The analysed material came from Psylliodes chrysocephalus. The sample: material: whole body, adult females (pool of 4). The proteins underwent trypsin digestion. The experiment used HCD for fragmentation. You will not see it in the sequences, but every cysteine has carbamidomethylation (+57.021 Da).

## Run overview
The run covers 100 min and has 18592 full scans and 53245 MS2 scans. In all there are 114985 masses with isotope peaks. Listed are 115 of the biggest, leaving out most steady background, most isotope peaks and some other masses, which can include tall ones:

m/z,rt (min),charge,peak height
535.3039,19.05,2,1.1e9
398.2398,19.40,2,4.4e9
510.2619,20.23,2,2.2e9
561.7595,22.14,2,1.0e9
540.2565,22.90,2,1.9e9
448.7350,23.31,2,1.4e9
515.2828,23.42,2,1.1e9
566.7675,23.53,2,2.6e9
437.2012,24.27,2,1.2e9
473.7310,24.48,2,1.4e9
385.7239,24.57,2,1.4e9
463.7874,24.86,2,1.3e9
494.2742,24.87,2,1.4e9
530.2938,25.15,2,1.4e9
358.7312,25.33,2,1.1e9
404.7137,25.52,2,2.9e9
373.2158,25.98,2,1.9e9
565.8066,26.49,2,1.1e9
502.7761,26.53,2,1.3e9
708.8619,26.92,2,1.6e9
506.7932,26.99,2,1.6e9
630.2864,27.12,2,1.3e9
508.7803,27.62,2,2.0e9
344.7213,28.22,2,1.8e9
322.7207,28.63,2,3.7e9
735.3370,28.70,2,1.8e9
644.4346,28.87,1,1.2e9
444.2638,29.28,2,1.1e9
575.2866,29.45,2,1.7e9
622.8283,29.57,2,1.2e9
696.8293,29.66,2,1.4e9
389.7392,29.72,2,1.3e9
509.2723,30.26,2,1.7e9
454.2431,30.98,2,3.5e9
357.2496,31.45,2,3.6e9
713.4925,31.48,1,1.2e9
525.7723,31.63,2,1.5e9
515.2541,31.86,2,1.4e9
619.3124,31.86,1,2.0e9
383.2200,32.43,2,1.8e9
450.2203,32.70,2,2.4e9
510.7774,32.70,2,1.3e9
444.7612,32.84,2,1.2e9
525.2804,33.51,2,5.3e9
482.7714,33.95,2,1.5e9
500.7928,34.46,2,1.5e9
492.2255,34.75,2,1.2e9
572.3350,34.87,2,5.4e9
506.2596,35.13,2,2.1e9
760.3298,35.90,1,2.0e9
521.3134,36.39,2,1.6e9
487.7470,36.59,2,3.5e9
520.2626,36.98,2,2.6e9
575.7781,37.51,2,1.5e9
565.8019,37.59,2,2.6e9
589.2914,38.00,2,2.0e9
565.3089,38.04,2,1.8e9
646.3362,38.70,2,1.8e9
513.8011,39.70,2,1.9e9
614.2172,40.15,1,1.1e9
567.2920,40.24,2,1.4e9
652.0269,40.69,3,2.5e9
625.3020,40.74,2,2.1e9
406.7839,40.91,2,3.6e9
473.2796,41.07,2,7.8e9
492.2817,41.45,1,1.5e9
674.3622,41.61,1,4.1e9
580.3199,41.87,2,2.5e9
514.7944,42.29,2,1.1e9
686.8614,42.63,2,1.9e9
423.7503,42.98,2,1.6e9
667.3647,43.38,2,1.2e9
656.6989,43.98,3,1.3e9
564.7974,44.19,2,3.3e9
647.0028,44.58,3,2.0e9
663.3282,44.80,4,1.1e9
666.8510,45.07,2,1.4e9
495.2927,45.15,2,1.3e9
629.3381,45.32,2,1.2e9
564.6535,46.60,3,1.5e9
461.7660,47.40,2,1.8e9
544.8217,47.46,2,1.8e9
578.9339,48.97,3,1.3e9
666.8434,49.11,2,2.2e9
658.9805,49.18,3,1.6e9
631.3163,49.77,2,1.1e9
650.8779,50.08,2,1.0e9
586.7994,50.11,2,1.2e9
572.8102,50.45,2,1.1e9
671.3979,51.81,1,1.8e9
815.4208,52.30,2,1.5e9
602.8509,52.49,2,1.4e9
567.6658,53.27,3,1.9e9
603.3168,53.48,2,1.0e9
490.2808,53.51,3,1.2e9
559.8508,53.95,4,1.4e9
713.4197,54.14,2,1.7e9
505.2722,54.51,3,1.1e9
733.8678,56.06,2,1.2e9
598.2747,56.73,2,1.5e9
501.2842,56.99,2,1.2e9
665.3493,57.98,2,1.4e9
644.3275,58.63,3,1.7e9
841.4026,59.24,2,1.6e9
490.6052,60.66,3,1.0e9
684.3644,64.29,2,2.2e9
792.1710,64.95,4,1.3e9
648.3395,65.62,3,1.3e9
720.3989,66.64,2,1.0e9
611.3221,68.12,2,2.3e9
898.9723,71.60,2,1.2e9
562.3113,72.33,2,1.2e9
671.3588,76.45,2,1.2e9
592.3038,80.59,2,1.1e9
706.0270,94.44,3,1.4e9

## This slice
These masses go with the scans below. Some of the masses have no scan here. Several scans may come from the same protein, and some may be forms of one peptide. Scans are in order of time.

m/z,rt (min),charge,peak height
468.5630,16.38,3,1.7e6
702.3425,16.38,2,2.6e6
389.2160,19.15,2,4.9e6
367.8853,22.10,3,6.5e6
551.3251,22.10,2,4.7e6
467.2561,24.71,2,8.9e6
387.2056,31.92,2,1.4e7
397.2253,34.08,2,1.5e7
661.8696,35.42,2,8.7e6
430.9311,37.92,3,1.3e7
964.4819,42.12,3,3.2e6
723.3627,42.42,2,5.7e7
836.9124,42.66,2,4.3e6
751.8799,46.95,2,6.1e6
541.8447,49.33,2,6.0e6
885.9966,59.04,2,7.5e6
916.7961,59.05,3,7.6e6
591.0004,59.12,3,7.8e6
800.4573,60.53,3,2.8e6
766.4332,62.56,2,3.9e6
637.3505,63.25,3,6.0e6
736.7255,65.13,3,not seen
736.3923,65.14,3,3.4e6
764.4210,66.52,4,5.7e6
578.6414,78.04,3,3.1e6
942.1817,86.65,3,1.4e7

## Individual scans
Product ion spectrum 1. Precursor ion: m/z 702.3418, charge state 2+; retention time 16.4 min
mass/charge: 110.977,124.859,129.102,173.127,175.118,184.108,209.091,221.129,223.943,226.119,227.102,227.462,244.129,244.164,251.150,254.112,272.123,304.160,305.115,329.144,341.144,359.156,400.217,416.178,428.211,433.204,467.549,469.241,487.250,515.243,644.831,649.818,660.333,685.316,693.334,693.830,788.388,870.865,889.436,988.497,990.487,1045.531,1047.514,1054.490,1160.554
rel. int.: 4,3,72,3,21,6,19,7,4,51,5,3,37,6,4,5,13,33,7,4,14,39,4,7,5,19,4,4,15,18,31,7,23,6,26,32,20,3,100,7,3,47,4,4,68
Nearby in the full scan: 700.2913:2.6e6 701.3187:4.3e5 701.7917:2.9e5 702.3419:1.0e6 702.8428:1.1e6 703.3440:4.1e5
Assigned peaks: y(1) = 175.118, y(2) = 304.160, y(3) = 433.204, y(5) = 660.333, y(6) = 788.388, y(7) = 889.436, y(8) = 988.497, y(9) = 1045.531, y(10) = 1160.554, y(11)^2+ = 644.831, b(2) = 244.129, b(3) = 359.156, b(4) = 416.178, b(5) = 515.243, b(2)-H2O = 226.119, b(2)-NH3 = 227.102, b(3)-H2O = 341.144, a(5) = 487.250, precursor-H2O^2+ = 693.334, precursor-NH3^2+ = 693.830, DGV internal = 272.123, KDGV internal = 400.217
Rank 1: DKDGVTQNIEER - 0.99

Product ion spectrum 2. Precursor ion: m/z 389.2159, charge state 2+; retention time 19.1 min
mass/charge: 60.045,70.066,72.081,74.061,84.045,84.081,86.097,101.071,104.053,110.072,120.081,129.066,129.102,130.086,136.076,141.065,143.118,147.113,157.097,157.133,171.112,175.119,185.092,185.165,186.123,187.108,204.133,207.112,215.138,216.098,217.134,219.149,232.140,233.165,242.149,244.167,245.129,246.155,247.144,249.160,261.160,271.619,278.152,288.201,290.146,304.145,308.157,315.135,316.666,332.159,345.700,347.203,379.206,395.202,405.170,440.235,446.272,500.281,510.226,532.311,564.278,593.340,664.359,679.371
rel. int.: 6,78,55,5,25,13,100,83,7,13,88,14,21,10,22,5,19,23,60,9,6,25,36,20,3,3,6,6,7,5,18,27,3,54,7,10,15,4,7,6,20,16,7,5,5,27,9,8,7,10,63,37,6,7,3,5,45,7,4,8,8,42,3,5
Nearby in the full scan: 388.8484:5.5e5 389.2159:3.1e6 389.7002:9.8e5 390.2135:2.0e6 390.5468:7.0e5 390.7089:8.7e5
Assigned peaks: y(1) = 175.119, y(2) = 246.155, y(3) = 347.203, y(4) = 446.272, y(5) = 593.340, y(6)^2+ = 345.700, b(2) = 185.092, b(3) = 332.159, a(1) = 60.045, a(2) = 157.097, PF-CO internal = 217.134, FV-CO internal = 219.149, PF internal = 245.129, FV internal = 247.144, P immonium = 70.066, V immonium = 72.081, T immonium = 74.061, F immonium = 120.081
Rank 1: SPFVTAR - 0.99

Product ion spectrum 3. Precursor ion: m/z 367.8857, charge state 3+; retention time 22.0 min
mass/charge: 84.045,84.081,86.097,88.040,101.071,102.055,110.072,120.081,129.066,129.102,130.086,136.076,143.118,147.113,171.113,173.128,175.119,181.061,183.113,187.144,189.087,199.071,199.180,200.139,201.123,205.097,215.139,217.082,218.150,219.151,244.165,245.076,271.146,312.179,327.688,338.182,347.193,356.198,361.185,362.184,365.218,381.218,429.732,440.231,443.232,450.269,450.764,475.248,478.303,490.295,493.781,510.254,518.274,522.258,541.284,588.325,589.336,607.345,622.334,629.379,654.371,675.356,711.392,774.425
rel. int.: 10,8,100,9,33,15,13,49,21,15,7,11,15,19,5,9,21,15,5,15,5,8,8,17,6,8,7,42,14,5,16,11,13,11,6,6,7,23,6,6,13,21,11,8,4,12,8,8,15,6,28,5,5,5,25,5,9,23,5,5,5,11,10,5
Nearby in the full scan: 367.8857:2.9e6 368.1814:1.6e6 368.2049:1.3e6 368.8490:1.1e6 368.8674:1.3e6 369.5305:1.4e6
Assigned peaks: y(1) = 147.113, y(2) = 244.165, y(7)^2+ = 381.218, y(1)-H2O = 129.102, y(1)-NH3 = 130.086, a(2) = 200.139, PSHPV internal = 518.274, K-NH3 immonium = 84.081, L/I immonium = 86.097, H immonium = 110.072
Rank 1: NLLPSHPVPK - 0.90

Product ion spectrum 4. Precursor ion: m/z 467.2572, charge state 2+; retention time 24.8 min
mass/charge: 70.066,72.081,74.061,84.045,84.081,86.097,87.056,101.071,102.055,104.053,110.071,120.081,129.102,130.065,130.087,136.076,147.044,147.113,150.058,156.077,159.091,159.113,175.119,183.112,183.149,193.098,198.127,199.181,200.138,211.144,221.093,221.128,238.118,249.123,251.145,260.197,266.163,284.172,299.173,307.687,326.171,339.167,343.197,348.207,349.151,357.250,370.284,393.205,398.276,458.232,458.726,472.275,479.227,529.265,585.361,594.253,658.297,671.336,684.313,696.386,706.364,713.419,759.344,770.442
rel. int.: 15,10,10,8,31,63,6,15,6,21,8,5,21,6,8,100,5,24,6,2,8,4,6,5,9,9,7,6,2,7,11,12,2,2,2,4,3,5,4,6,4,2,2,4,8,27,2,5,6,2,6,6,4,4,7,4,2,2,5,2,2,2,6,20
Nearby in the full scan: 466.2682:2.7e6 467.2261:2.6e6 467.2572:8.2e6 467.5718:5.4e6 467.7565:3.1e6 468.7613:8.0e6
Assigned peaks: y(1) = 147.113, y(2) = 260.197, y(3) = 357.250, y(4) = 472.275, y(5) = 585.361, y(6) = 713.419, y(7) = 770.442, b(2) = 221.093, b(3) = 349.151, y(1)-H2O = 129.102, y(1)-NH3 = 130.087, y(6)-NH3 = 696.386, y(6)-H2O^2+ = 348.207, a(2) = 193.098, PI-CO internal = 183.149, PI internal = 211.144, GQI internal = 299.173, IDP internal = 326.171, P immonium = 70.066, Q-NH3 immonium = 84.045, K-NH3 immonium = 84.081, L/I immonium = 86.097, Q immonium = 101.071, Y immonium = 136.076
Rank 1: YGQIDPIK - 0.99

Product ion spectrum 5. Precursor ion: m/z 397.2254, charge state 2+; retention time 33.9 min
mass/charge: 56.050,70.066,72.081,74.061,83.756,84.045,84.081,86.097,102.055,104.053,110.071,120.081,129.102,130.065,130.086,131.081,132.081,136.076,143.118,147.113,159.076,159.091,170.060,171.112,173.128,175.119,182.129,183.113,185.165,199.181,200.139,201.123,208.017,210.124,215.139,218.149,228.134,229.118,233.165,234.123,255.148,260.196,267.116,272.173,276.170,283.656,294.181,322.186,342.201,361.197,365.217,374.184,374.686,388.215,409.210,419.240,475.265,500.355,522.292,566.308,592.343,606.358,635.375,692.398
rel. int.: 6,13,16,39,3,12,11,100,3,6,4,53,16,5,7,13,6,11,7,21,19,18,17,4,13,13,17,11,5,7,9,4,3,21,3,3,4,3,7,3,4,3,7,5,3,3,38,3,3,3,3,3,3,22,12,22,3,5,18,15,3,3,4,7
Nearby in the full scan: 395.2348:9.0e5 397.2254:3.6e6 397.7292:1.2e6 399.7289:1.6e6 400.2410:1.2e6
Assigned peaks: y(1) = 147.113, y(2) = 294.181, y(3) = 409.210, y(4) = 522.292, y(5) = 635.375, y(6) = 692.398, b(2) = 159.076, y(1)-H2O = 129.102, y(1)-NH3 = 130.086, y(2)-H2O = 276.170, a(1) = 74.061, a(2) = 131.081, GI-CO internal = 143.118, GI internal = 171.112, ID-CO internal = 201.123, ID internal = 229.118, IID internal = 342.201, K-NH3 immonium = 84.081, L/I immonium = 86.097, F immonium = 120.081
Rank 1: TGIIDFK - 0.99

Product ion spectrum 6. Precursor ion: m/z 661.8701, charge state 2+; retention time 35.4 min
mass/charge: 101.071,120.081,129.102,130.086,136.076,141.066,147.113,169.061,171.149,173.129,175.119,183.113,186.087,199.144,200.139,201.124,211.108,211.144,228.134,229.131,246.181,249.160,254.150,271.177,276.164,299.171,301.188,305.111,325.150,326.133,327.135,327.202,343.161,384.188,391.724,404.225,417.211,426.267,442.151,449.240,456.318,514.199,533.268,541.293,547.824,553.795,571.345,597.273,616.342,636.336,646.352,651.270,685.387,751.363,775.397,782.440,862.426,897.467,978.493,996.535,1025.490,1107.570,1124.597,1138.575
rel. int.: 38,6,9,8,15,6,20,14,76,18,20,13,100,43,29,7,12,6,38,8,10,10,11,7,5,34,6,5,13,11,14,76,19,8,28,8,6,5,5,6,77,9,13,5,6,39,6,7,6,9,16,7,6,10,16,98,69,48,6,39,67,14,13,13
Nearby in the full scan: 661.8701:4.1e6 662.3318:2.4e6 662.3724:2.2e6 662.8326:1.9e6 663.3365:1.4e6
Assigned peaks: y(1) = 147.113, y(2) = 246.181, y(4) = 456.318, y(5) = 571.345, y(6) = 685.387, y(7) = 782.440, y(7)^2+ = 391.724, y(8) = 897.467, y(8)^2+ = 449.240, y(9) = 996.535, y(10) = 1124.597, b(2) = 199.144, b(3) = 327.202, b(4) = 426.267, b(5) = 541.293, y(1)-H2O = 129.102, y(1)-NH3 = 130.086, y(10)-NH3 = 1107.570, y(10)-H2O^2+ = 553.795, a(2) = 171.149, VQ-CO internal = 200.139, PL internal = 211.144, VQ internal = 228.134, QVD internal = 343.161, PNDPLV internal = 636.336, Q immonium = 101.071
Rank 1: VVQVDPNDPLVK - 0.99

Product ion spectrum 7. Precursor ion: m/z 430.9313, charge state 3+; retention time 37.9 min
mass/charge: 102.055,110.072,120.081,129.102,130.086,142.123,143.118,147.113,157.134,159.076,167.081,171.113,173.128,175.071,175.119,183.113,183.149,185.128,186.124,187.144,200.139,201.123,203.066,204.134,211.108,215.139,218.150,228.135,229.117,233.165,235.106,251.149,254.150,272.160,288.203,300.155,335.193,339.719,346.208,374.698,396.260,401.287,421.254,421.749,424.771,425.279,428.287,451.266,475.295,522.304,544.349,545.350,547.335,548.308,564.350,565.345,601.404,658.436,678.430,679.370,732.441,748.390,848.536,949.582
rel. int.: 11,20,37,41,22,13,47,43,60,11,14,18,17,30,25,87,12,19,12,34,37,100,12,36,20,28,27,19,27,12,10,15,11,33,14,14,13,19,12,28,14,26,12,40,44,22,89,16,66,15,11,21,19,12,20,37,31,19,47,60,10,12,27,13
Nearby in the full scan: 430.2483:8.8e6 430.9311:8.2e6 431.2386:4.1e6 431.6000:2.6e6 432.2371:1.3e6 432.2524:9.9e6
Assigned peaks: y(1) = 147.113, y(2) = 218.150, y(4) = 428.287, y(5) = 565.345, y(6) = 678.430, y(6)^2+ = 339.719, y(7)^2+ = 396.260, y(8) = 848.536, y(8)^2+ = 424.771, y(9) = 949.582, y(9)^2+ = 475.295, b(2) = 229.117, y(1)-H2O = 129.102, y(1)-NH3 = 130.086, y(2)-H2O = 200.139, b(2)-H2O = 211.108, a(1) = 102.055, a(2) = 201.123, ITG-H2O internal = 254.150, ITG internal = 272.160, GILH internal = 421.254, H immonium = 110.072
Rank 1: EVITGILHPIAK - 0.99

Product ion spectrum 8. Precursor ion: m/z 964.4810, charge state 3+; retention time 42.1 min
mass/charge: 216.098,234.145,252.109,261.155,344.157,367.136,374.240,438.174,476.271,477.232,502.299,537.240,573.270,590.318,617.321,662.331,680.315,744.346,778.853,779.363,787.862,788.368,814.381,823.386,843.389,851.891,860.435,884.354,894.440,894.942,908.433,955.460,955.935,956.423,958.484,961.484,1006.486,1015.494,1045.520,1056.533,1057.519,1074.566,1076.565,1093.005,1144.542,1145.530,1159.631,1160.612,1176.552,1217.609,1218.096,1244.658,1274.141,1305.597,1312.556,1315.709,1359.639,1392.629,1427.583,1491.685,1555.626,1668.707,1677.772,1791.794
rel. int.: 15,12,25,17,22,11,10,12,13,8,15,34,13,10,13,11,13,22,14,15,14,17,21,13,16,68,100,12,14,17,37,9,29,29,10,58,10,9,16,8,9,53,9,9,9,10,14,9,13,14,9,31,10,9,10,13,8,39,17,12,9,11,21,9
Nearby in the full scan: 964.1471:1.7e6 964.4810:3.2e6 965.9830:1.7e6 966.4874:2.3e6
Assigned peaks: y(2) = 234.145, y(4) = 476.271, y(6) = 662.331, y(8) = 860.435, y(9) = 961.484, y(10) = 1074.566, y(13) = 1315.709, b(2) = 216.098, b(3) = 344.157, b(10) = 1145.530, b(10)^2+ = 573.270, b(12)^2+ = 680.315, b(13)^2+ = 744.346, b(14)^2+ = 787.862, b(15)^2+ = 823.386, b(16)^2+ = 851.891, b(17)^2+ = 908.433, b(19)^2+ = 1015.494, b(14)-H2O^2+ = 778.853, b(19)-H2O^2+ = 1006.486, b(14)^2+ iso1 = 788.368
Rank 1: TNQLDLEHGHVDQSAGILTPTGEIESK isolated at M+2 - 0.99

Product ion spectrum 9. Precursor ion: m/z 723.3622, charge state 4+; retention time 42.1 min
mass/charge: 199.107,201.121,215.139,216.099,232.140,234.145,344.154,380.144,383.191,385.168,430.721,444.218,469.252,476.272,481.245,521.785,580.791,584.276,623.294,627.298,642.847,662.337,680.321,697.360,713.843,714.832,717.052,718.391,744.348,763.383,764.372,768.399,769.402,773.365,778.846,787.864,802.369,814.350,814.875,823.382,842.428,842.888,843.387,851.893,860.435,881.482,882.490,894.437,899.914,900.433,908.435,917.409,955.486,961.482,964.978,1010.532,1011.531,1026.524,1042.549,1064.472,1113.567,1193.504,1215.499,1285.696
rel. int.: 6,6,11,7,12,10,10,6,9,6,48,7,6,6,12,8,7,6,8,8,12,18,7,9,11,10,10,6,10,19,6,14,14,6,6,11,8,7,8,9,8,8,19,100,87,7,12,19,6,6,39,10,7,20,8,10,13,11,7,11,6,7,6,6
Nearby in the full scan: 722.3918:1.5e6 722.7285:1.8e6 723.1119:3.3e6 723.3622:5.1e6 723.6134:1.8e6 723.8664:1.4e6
Assigned peaks: y(2) = 234.145, y(4) = 476.272, y(6) = 662.337, y(7) = 763.383, y(8) = 860.435, y(8)^2+ = 430.721, y(9) = 961.482, y(9)^2+ = 481.245, b(2) = 216.099, b(3) = 344.154, b(12)^2+ = 680.321, b(13)^2+ = 744.348, b(14)^2+ = 787.864, b(15)^2+ = 823.382, b(16)^2+ = 851.893, b(17)^2+ = 908.435, b(18)^2+ = 964.978, y(8)-H2O = 842.428, b(15)-NH3^2+ = 814.875, b(16)-H2O^2+ = 842.888, b(16)-NH3^2+ = 843.387, b(17)-NH3^2+ = 899.914, TP internal = 199.107, LT internal = 215.139, PTGEIE internal = 627.298
Rank 1: TNQLDLEHGHVDQSAGILTPTGEIESK isolated at M+1 - 0.99

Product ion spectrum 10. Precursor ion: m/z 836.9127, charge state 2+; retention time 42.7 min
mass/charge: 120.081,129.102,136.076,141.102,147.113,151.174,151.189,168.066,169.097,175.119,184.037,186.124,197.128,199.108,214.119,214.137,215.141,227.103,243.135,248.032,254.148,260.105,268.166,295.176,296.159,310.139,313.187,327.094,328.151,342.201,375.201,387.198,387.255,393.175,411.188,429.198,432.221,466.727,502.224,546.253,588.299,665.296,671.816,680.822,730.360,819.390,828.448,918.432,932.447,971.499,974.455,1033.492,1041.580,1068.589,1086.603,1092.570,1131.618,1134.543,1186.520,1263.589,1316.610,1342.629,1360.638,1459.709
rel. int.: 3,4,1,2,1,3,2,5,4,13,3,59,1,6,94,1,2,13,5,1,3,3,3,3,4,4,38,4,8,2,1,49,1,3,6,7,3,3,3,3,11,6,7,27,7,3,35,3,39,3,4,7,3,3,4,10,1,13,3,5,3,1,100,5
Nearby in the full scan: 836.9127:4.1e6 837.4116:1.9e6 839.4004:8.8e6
Assigned peaks: y(1) = 175.119, y(3) = 387.198, y(4) = 502.224, y(5) = 665.296, y(8) = 932.447, y(8)^2+ = 466.727, y(9) = 1033.492, y(10) = 1134.543, y(11) = 1263.589, y(12) = 1360.638, y(12)^2+ = 680.822, y(13) = 1459.709, y(13)^2+ = 730.360, b(2) = 214.119, b(3) = 313.187, y(12)-H2O = 1342.629, y(12)-H2O^2+ = 671.816, b(3)-H2O = 295.176, b(3)-NH3 = 296.159, a(2) = 186.124, VP internal = 197.128, TP internal = 199.108, PE internal = 227.103, PGL internal = 268.166, PET-H2O internal = 310.139, PET internal = 328.151, PETT internal = 429.198, PGLYD internal = 546.253, Y immonium = 136.076
Rank 1: NVVPETTPGLYDPDR - 0.99

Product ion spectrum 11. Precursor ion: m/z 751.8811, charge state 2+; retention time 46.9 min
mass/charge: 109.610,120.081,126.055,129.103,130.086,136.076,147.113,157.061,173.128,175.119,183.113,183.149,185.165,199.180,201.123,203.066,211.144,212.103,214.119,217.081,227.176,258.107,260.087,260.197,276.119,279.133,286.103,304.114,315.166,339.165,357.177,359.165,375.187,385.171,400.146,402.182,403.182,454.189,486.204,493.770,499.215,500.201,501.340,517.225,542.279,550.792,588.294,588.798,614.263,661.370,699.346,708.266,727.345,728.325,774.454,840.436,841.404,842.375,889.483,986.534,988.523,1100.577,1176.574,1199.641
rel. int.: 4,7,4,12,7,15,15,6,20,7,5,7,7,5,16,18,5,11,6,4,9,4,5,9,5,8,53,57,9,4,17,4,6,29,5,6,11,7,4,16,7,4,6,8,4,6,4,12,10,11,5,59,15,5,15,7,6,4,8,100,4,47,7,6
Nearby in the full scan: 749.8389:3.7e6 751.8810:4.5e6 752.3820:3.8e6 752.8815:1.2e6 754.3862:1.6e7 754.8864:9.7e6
Assigned peaks: y(1) = 147.113, y(2) = 260.197, y(4) = 501.340, y(5) = 661.370, y(6) = 774.454, y(7) = 889.483, y(8) = 986.534, y(8)^2+ = 493.770, y(9) = 1100.577, y(9)^2+ = 550.792, y(10) = 1199.641, b(2) = 203.066, b(3) = 304.114, b(4) = 403.182, b(5) = 517.225, y(1)-H2O = 129.103, y(1)-NH3 = 130.086, y(9)-NH3^2+ = 542.279, b(3)-H2O = 286.103, b(4)-H2O = 385.171, b(5)-H2O = 499.215, b(5)-NH3 = 500.201, a(3) = 276.119, a(4) = 375.187, TV-CO internal = 173.128, TV-H2O internal = 183.113, II-CO internal = 199.180, TV internal = 201.123, NP internal = 212.103, VN internal = 214.119, DT internal = 217.081, II internal = 227.176, TVN internal = 315.166, LCQ internal = 402.182, PDLC internal = 486.204, PDLCQ internal = 614.263, PDLCQI internal = 727.345
Rank 1: SDTVNPDLCQIIK - 0.99

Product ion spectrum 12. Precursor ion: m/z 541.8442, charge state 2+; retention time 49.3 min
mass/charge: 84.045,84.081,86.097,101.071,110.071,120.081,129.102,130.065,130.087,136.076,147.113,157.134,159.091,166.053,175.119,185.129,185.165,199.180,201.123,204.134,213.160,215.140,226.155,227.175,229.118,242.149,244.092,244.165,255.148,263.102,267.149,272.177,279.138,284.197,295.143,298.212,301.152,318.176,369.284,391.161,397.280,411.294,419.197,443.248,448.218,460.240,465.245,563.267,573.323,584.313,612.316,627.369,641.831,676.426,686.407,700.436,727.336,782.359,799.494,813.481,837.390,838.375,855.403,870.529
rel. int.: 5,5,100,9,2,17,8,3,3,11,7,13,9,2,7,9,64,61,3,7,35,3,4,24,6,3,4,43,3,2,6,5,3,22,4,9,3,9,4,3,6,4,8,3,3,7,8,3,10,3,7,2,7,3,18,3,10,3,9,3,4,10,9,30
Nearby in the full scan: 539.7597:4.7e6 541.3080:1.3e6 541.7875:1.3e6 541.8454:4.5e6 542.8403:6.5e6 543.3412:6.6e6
Assigned peaks: y(1) = 147.113, y(2) = 244.165, y(4) = 460.240, y(5) = 573.323, y(6) = 686.407, y(7) = 799.494, y(8) = 870.529, b(2) = 213.160, b(3) = 284.197, b(4) = 397.280, y(1)-H2O = 129.102, y(1)-NH3 = 130.087, y(2)-H2O = 226.155, a(2) = 185.165, a(4) = 369.284, AI-CO internal = 157.134, AI internal = 185.129, IT internal = 215.140, AIL internal = 298.212, AILI internal = 411.294, LITD internal = 443.248, K-NH3 immonium = 84.081, L/I immonium = 86.097
Rank 1: LVAILITDPK - 0.99
Apparently also in the isolation window: LLQDFFNGK, 2+, precursor 541.29. Ions: y(2) = 204.134, b(2) = 227.175, y(3) = 318.176, y(4) = 465.245, y(5) = 612.316, y(6) = 727.336, y(7) = 855.403

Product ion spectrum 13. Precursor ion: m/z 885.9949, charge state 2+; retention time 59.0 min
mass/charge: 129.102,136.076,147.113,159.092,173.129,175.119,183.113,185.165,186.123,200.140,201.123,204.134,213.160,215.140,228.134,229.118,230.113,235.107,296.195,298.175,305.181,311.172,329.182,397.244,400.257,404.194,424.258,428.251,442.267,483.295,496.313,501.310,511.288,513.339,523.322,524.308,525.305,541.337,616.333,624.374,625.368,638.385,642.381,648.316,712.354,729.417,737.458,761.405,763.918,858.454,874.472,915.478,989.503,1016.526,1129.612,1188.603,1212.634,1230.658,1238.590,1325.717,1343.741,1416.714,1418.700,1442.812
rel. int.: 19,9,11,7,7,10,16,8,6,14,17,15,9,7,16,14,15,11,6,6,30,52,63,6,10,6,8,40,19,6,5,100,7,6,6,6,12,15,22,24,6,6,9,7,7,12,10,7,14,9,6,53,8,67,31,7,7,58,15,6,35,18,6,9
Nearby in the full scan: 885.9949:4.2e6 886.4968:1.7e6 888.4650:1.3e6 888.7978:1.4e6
Assigned peaks: y(1) = 147.113, y(2) = 204.134, y(3) = 305.181, y(6) = 616.333, y(7) = 729.417, y(8) = 858.454, y(9) = 915.478, y(10) = 1016.526, y(11) = 1129.612, y(12) = 1230.658, y(13) = 1343.741, y(14) = 1442.812, b(2) = 201.123, b(3) = 329.182, b(4) = 428.251, b(5) = 541.337, b(6) = 642.381, y(1)-H2O = 129.102, y(2)-H2O = 186.123, y(5)-H2O = 483.295, b(2)-H2O = 183.113, b(3)-H2O = 311.172, b(5)-H2O = 523.322, b(5)-NH3 = 524.308, b(6)-H2O = 624.374, b(7)-H2O = 737.458, a(2) = 173.129, a(4) = 400.257, a(5) = 513.339, VL-CO internal = 185.165, QV-CO internal = 200.140, VL internal = 213.160, LT internal = 215.140, QV internal = 228.134, ID internal = 229.118, TQ internal = 230.113, PVT internal = 298.175, TQVL internal = 442.267
Rank 1: VTQVLTLTGEIDPVTGK - 0.99

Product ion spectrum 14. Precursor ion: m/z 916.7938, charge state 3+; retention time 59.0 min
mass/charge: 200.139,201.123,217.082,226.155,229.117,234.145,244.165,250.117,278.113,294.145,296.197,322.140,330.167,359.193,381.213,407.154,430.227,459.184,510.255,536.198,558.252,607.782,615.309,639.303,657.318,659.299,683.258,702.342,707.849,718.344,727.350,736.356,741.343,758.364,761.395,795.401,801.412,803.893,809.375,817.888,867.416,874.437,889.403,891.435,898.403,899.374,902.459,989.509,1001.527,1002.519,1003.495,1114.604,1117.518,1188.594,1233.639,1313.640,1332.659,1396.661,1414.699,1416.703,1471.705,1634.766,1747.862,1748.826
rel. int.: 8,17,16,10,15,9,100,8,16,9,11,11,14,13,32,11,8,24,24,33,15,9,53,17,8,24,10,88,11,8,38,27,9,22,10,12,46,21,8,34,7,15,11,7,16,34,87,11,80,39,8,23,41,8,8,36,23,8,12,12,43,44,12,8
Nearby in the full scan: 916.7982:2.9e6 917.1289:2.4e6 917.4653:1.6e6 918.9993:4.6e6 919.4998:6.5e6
Assigned peaks: y(2) = 244.165, y(3) = 359.193, y(4) = 430.227, y(6) = 615.309, y(7) = 702.342, y(8) = 801.412, y(9) = 902.459, y(10) = 1001.527, y(11) = 1114.604, b(2) = 217.082, b(3) = 330.167, b(8) = 889.403, b(10) = 1117.518, b(11)^2+ = 607.782, b(12) = 1313.640, b(12)^2+ = 657.318, b(13) = 1414.699, b(13)^2+ = 707.849, b(14) = 1471.705, b(14)^2+ = 736.356, b(15) = 1634.766, b(15)^2+ = 817.888, b(16) = 1747.862, b(16)^2+ = 874.437, y(2)-H2O = 226.155, b(13)-H2O = 1396.661, b(14)-H2O^2+ = 727.350, VT internal = 201.123, ID internal = 229.117, TGY internal = 322.140
Rank 1: SEIYTTGHIDPVTGYIVTVSGQADPK - 0.99

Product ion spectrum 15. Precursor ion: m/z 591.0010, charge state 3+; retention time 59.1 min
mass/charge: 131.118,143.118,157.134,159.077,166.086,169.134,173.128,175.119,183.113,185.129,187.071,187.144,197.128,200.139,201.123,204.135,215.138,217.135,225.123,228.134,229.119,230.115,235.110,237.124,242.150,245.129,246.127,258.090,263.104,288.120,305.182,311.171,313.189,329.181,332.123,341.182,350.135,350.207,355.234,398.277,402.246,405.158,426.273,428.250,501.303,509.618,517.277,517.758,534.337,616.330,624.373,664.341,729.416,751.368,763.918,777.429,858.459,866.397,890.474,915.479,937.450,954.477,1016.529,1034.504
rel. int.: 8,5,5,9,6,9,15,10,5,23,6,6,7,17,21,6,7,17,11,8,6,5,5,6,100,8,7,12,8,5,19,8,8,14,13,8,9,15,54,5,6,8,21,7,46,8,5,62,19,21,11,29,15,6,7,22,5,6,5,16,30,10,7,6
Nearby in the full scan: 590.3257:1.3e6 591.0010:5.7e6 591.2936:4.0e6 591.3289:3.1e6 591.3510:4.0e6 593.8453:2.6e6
Same neutral mass as scan 13, in a different charge state and at about the same time. The peaks in common include that scan's b(4), y(2), y(3), y(6), y(7), y(8), y(9) and y(10).
Assigned peaks: y(2) = 204.135, y(3) = 305.182, y(5) = 501.303, y(6) = 616.330, y(7) = 729.416, y(8) = 858.459, y(9) = 915.479, y(10) = 1016.529, b(2) = 201.123, b(3) = 329.181, b(4) = 428.250, y(5)-H2O^2+ = 242.150, y(15)-NH3^2+ = 777.429, b(2)-H2O = 183.113, b(3)-H2O = 311.171, b(6)-H2O = 624.373, a(2) = 173.128, TGE internal = 288.120
Rank 1: VTQVLTLTGEIDPVTGK - 0.99

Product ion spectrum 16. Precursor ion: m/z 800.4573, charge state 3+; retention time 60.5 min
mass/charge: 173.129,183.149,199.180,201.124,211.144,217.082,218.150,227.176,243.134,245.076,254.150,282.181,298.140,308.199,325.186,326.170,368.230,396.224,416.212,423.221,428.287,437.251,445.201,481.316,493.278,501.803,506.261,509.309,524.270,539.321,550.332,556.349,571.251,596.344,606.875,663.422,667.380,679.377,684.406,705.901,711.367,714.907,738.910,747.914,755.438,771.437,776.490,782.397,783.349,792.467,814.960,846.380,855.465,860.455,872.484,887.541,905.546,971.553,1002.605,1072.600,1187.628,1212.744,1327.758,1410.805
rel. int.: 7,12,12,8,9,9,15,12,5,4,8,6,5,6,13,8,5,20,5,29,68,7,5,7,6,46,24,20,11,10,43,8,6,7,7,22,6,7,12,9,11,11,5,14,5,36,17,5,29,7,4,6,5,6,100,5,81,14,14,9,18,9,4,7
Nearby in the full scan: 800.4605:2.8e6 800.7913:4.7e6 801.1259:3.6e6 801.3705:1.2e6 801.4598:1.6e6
Assigned peaks: y(2) = 218.150, y(4) = 428.287, y(5) = 556.349, y(6) = 684.406, y(7) = 771.437, y(8) = 872.484, y(9) = 971.553, y(10) = 1072.600, y(11) = 1187.628, y(14)^2+ = 747.914, b(2) = 227.176, b(5) = 550.332, b(6) = 663.422, b(8) = 905.546, b(9) = 1002.605, b(9)^2+ = 501.803, b(11) = 1212.744, b(11)^2+ = 606.875, b(12) = 1327.758, b(13)^2+ = 714.907, b(15)^2+ = 814.960, y(2)-NH3 = 201.124, y(5)-NH3 = 539.321, y(6)-NH3 = 667.380, y(8)-NH3 = 855.465, y(14)-H2O^2+ = 738.910, y(16)-NH3^2+ = 860.455, b(8)-H2O = 887.541, b(13)-H2O = 1410.805, b(13)-H2O^2+ = 705.901, b(14)-H2O^2+ = 755.438, a(2) = 199.180, PI-CO internal = 183.149, PI internal = 211.144, DT internal = 217.082, IE internal = 243.134, PLA internal = 282.181, PPI internal = 308.199, PID internal = 326.170, VTSQ internal = 416.212, PPID internal = 423.221, LSVH internal = 437.251, TSQQ internal = 445.201, HIIE internal = 493.278, PPIDT internal = 524.270
Rank 1: ILSVHIIEPPIDTVTSQQPLAK - 0.99

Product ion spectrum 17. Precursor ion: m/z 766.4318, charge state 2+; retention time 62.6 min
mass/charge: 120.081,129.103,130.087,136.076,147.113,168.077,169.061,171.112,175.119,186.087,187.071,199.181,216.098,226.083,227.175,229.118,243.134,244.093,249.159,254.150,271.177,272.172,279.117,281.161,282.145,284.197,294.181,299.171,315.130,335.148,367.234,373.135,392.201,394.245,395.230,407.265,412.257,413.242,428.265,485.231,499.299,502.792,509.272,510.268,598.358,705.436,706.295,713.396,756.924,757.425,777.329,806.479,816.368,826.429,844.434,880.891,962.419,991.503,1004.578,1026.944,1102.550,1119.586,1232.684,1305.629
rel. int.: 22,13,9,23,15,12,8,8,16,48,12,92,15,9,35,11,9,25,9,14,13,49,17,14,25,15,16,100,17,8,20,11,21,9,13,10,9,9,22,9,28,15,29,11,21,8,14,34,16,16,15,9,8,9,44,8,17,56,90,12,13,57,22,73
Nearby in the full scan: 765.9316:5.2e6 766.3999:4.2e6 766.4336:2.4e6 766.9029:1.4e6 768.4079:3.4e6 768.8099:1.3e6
Assigned peaks: y(1) = 147.113, y(2) = 294.181, y(3) = 407.265, y(6) = 705.436, y(7) = 806.479, y(9) = 1004.578, y(9)^2+ = 502.792, y(11) = 1232.684, b(2) = 186.087, b(3) = 299.171, b(4) = 412.257, b(8) = 826.429, y(1)-H2O = 129.103, y(1)-NH3 = 130.087, b(2)-H2O = 168.077, b(2)-NH3 = 169.061, b(3)-H2O = 281.161, b(3)-NH3 = 282.145, b(4)-H2O = 394.245, b(4)-NH3 = 395.230, b(5)-H2O = 509.272, a(3) = 271.177, precursor-H2O^2+ = 756.924, GI internal = 171.112, II-CO internal = 199.181, II internal = 227.175, ID internal = 229.118, GII internal = 284.197, F immonium = 120.081, precursor-H2O^2+ iso1 = 757.425
Rank 1: QGIIDPTTGQILFK isolated at M+1 - 0.99

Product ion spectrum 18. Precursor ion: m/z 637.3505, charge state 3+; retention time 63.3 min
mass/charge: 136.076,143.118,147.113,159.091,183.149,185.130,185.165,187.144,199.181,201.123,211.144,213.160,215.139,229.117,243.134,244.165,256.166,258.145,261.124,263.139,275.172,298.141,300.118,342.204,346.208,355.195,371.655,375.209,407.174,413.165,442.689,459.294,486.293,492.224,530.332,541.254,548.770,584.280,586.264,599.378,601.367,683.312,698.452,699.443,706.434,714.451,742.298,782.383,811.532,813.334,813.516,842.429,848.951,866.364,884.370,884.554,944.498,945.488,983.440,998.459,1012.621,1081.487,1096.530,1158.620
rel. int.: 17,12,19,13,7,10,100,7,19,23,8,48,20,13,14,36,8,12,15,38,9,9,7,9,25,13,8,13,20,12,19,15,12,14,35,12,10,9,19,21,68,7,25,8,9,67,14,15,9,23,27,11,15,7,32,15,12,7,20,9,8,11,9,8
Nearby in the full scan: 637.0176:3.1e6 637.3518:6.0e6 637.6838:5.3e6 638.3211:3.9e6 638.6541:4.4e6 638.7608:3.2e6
Assigned peaks: y(1) = 147.113, y(2) = 244.165, y(4) = 486.293, y(5) = 599.378, y(6) = 698.452, y(7) = 811.532, b(5) = 586.264, b(6) = 683.312, b(7) = 782.383, b(9) = 998.459, y(3)-H2O = 355.195, b(10)-H2O = 1081.487, b(10)-H2O^2+ = 541.254, Y immonium = 136.076
Rank 1: YGHLDPVSETLVIIEPK - 0.99

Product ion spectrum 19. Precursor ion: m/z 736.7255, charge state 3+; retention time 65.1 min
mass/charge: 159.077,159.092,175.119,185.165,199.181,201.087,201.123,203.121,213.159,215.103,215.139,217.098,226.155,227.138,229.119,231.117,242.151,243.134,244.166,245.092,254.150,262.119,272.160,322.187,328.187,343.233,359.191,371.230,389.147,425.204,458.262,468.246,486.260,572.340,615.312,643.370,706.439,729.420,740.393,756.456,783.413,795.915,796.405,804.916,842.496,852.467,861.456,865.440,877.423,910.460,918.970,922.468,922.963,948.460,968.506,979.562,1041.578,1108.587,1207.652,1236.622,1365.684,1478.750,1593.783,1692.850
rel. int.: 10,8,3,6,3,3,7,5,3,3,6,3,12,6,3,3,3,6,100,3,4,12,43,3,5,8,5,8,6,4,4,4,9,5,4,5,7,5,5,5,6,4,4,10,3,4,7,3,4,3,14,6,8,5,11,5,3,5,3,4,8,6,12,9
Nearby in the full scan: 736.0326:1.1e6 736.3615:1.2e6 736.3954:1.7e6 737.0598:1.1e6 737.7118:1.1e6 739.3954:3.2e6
Assigned peaks: y(2) = 244.166, y(3) = 359.191, y(4) = 458.262, y(7) = 729.420, y(8) = 842.496, y(9) = 979.562, y(10) = 1108.587, y(14)^2+ = 740.393, y(15)^2+ = 804.916, y(16)^2+ = 861.456, y(17)^2+ = 918.970, y(18)^2+ = 968.506, b(2) = 159.077, b(3) = 272.160, b(4) = 371.230, b(5) = 486.260, b(13) = 1365.684, b(14) = 1478.750, y(2)-H2O = 226.155, y(2)-NH3 = 227.138, y(15)-H2O^2+ = 795.915, y(15)-NH3^2+ = 796.405, y(17)-NH3^2+ = 910.460, b(3)-H2O = 254.150, b(5)-H2O = 468.246, a(4) = 343.233, IV-CO internal = 185.165, TV internal = 201.123, IV internal = 213.159, VD internal = 215.103, LT internal = 215.139, DI internal = 229.119, IE internal = 243.134, IVD internal = 328.187
Rank 1: TGIVDIENGTVEHLTGIVDPK isolated at M+1 - 0.99

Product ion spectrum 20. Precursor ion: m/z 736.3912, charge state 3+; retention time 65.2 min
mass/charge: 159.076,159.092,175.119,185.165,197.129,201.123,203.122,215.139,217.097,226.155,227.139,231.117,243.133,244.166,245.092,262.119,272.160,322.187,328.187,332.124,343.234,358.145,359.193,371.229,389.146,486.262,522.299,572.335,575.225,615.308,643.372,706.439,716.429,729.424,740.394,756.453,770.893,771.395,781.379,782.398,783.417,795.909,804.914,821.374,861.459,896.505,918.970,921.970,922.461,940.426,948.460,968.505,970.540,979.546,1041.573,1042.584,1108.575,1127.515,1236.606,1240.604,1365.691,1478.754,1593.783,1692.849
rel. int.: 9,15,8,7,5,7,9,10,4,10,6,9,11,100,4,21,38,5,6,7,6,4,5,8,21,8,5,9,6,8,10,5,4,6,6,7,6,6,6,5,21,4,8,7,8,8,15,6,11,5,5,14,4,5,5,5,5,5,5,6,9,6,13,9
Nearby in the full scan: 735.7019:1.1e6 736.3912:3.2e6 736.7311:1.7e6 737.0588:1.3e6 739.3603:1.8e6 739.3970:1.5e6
Assigned peaks: y(2) = 244.166, y(3) = 359.193, y(14)^2+ = 740.394, y(15)^2+ = 804.914, y(16)^2+ = 861.459, y(17)^2+ = 918.970, y(18)^2+ = 968.505, b(2) = 159.076, b(3) = 272.160, b(4) = 371.229, b(14) = 1478.754, y(2)-H2O = 226.155, y(2)-NH3 = 227.139, y(15)-H2O^2+ = 795.909, a(4) = 343.234, LT-H2O internal = 197.129, TV internal = 201.123, LT internal = 215.139, IE internal = 243.133, IVD internal = 328.187
Rank 1: TGIVDIENGTVEHLTGIVDPK - 0.99

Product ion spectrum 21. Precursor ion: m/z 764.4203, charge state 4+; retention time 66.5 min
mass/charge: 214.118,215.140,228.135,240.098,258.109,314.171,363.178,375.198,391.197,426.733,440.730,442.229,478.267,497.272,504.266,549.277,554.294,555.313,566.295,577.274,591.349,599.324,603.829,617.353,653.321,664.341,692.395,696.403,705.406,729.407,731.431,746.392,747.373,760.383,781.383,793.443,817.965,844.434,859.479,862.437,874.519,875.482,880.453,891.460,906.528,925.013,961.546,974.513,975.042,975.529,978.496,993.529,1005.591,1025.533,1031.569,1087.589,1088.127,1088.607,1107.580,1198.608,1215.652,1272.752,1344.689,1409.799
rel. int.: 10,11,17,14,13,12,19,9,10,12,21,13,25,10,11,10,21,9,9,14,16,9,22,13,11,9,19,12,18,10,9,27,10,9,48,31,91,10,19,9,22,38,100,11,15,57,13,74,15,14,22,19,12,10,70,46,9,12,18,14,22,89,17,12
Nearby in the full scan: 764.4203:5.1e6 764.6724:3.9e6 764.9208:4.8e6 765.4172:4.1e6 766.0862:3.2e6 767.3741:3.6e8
Assigned peaks: y(4) = 478.267, y(5) = 591.349, y(6) = 692.395, y(7) = 793.443, y(8) = 906.528, y(9) = 1005.591, y(12) = 1272.752, y(13) = 1409.799, y(13)^2+ = 705.406, y(15)^2+ = 817.965, y(16)^2+ = 875.482, y(17)^2+ = 925.013, y(19)^2+ = 1031.569, b(5) = 566.295, b(6) = 653.321, b(7) = 781.383, b(7)^2+ = 391.197, b(8) = 880.453, b(8)^2+ = 440.730, b(9) = 993.529, b(9)^2+ = 497.272, b(10) = 1107.580, b(10)^2+ = 554.294, b(11)^2+ = 603.829, b(19)^2+ = 1025.533, y(13)-H2O^2+ = 696.403, b(8)-H2O = 862.437, b(9)-H2O = 975.529, NV internal = 214.118, IT internal = 215.140, QV internal = 228.135, VVD internal = 314.171, PQH internal = 363.178
Rank 1: IDHSLSQVINVVDPQHPAVVITTITTTR - 0.99

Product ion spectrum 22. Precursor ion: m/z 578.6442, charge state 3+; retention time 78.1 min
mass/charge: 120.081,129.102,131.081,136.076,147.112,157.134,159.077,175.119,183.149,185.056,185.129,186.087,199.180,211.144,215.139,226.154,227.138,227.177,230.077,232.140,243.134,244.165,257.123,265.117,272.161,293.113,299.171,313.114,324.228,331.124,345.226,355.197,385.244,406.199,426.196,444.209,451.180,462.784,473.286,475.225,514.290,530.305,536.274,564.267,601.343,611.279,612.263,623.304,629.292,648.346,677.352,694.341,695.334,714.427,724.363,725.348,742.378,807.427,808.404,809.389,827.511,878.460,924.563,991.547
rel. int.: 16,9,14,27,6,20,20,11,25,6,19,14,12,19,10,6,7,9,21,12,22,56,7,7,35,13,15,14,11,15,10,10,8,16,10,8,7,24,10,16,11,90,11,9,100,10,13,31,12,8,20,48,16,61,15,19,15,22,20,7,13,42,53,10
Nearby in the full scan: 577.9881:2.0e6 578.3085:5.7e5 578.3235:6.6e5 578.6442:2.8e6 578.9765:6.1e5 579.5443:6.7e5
Assigned peaks: y(1) = 147.112, y(2) = 244.165, y(4) = 536.274, y(5) = 623.304, y(6) = 694.341, y(7) = 807.427, y(8) = 878.460, y(9) = 991.547, b(2) = 230.077, b(3) = 331.124, b(4) = 444.209, b(6) = 629.292, b(7) = 742.378, y(1)-H2O = 129.102, y(2)-H2O = 226.154, y(2)-NH3 = 227.138, y(3)-H2O = 355.197, b(3)-H2O = 313.114, b(4)-H2O = 426.196, b(6)-H2O = 611.279, b(6)-NH3 = 612.263, b(7)-H2O = 724.363, b(7)-NH3 = 725.348, TLG internal = 272.161, LGQ internal = 299.171, ASYE internal = 451.180, Y immonium = 136.076
Rank 1: DNTLGQIIAIASYEPK isolated at M+1 - 0.99

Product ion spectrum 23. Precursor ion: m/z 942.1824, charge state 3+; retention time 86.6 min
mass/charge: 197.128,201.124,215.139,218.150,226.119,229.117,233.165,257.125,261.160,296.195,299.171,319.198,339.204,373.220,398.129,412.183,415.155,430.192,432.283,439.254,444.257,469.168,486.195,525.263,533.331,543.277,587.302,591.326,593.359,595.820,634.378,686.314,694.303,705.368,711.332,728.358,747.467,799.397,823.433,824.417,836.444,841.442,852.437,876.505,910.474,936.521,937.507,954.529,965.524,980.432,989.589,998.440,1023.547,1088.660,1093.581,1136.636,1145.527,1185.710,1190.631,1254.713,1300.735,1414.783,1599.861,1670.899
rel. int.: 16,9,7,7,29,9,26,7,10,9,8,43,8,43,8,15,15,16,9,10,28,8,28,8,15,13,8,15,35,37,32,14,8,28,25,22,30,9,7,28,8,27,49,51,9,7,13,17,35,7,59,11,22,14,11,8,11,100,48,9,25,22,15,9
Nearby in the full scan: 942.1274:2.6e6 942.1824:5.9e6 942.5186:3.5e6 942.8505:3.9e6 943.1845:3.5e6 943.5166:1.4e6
Assigned peaks: y(2) = 218.150, y(3) = 319.198, y(4) = 432.283, y(5) = 533.331, y(6) = 634.378, y(7) = 747.467, y(8) = 876.505, y(9) = 989.589, y(10) = 1088.660, y(11) = 1185.710, y(11)^2+ = 593.359, y(12) = 1300.735, y(13) = 1414.783, y(15) = 1599.861, y(16) = 1670.899, b(2) = 229.117, b(4) = 430.192, b(5) = 543.277, b(7) = 728.358, b(8) = 841.442, b(9) = 954.529, b(4)-H2O = 412.183, b(5)-H2O = 525.263, b(7)-NH3 = 711.332, b(8)-H2O = 823.433, b(8)-NH3 = 824.417, b(9)-NH3 = 937.507, b(10)-H2O = 1023.547, b(11)-H2O = 1136.636, a(2) = 201.124, PV internal = 197.128, IT internal = 215.139, AGQ internal = 257.125, LGQ internal = 299.171, GQND internal = 415.155, PVLE internal = 439.254
Rank 1: IDNSLGQIISIAGQNDPVLEITTITAK - 0.99

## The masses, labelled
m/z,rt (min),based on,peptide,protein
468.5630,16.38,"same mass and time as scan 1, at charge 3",DKDGVTQNIEER,Moesin/ezrin/radixin homolog 1 (A0A9P0D1A4)
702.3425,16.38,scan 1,DKDGVTQNIEER,Moesin/ezrin/radixin homolog 1 (A0A9P0D1A4)
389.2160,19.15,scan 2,SPFVTAR,Moesin/ezrin/radixin homolog 1 (A0A9P0D1A4)
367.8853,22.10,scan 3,NLLPSHPVPK,Moesin/ezrin/radixin homolog 1 (A0A9P0D1A4)
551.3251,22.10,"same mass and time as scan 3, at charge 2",NLLPSHPVPK,Moesin/ezrin/radixin homolog 1 (A0A9P0D1A4)
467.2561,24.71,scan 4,YGQIDPIK,Moesin/ezrin/radixin homolog 1 (A0A9P0D1A4)
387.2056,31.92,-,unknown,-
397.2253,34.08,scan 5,TGIIDFK,Moesin/ezrin/radixin homolog 1 (A0A9P0D1A4)
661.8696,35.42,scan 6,VVQVDPNDPLVK,Moesin/ezrin/radixin homolog 1 (A0A9P0D1A4)
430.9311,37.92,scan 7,EVITGILHPIAK,Moesin/ezrin/radixin homolog 1 (A0A9P0D1A4)
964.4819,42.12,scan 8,TNQLDLEHGHVDQSAGILTPTGEIESK isolated at M+2,Moesin/ezrin/radixin homolog 1 (A0A9P0D1A4)
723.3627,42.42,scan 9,TNQLDLEHGHVDQSAGILTPTGEIESK isolated at M+1,Moesin/ezrin/radixin homolog 1 (A0A9P0D1A4)
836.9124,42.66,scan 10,NVVPETTPGLYDPDR,Moesin/ezrin/radixin homolog 1 (A0A9P0D1A4)
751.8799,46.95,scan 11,SDTVNPDLCQIIK,Moesin/ezrin/radixin homolog 1 (A0A9P0D1A4)
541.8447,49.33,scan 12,LVAILITDPK,Moesin/ezrin/radixin homolog 1 (A0A9P0D1A4)
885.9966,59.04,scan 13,VTQVLTLTGEIDPVTGK,Moesin/ezrin/radixin homolog 1 (A0A9P0D1A4)
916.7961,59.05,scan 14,SEIYTTGHIDPVTGYIVTVSGQADPK,Moesin/ezrin/radixin homolog 1 (A0A9P0D1A4)
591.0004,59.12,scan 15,VTQVLTLTGEIDPVTGK,Moesin/ezrin/radixin homolog 1 (A0A9P0D1A4)
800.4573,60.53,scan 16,ILSVHIIEPPIDTVTSQQPLAK,Moesin/ezrin/radixin homolog 1 (A0A9P0D1A4)
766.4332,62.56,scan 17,QGIIDPTTGQILFK isolated at M+1,Moesin/ezrin/radixin homolog 1 (A0A9P0D1A4)
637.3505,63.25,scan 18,YGHLDPVSETLVIIEPK,Moesin/ezrin/radixin homolog 1 (A0A9P0D1A4)
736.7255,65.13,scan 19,TGIVDIENGTVEHLTGIVDPK isolated at M+1,Moesin/ezrin/radixin homolog 1 (A0A9P0D1A4)
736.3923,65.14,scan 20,TGIVDIENGTVEHLTGIVDPK,Moesin/ezrin/radixin homolog 1 (A0A9P0D1A4)
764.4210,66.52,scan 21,IDHSLSQVINVVDPQHPAVVITTITTTR,Moesin/ezrin/radixin homolog 1 (A0A9P0D1A4)
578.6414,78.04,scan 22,DNTLGQIIAIASYEPK isolated at M+1,Moesin/ezrin/radixin homolog 1 (A0A9P0D1A4)
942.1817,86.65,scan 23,IDNSLGQIISIAGQNDPVLEITTITAK,Moesin/ezrin/radixin homolog 1 (A0A9P0D1A4)

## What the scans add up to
- Scans 1, 2, 3, 4, 5, 6, 7, 8, 9, 10, 11, 12, 13, 14, 15, 16, 17, 18, 19, 20, 21, 22 and 23: 20 peptides of Moesin/ezrin/radixin homolog 1 (PSYICH_LOCUS12471, A0A9P0D1A4). These scans cover residues 1116-1142, 1193-1208, 1215-1224, 1316-1343, 1347-1353, 1453-1467, 1474-1490, 1529-1550, 1598-1609, 1626-1646, 1821-1847, 1924-1936, 1986-1993, 2010-2023, 2040-2049, 2085-2110, 2230-2241, 2247-2263, 2372-2383 and 2410-2416 of its 2639 residues.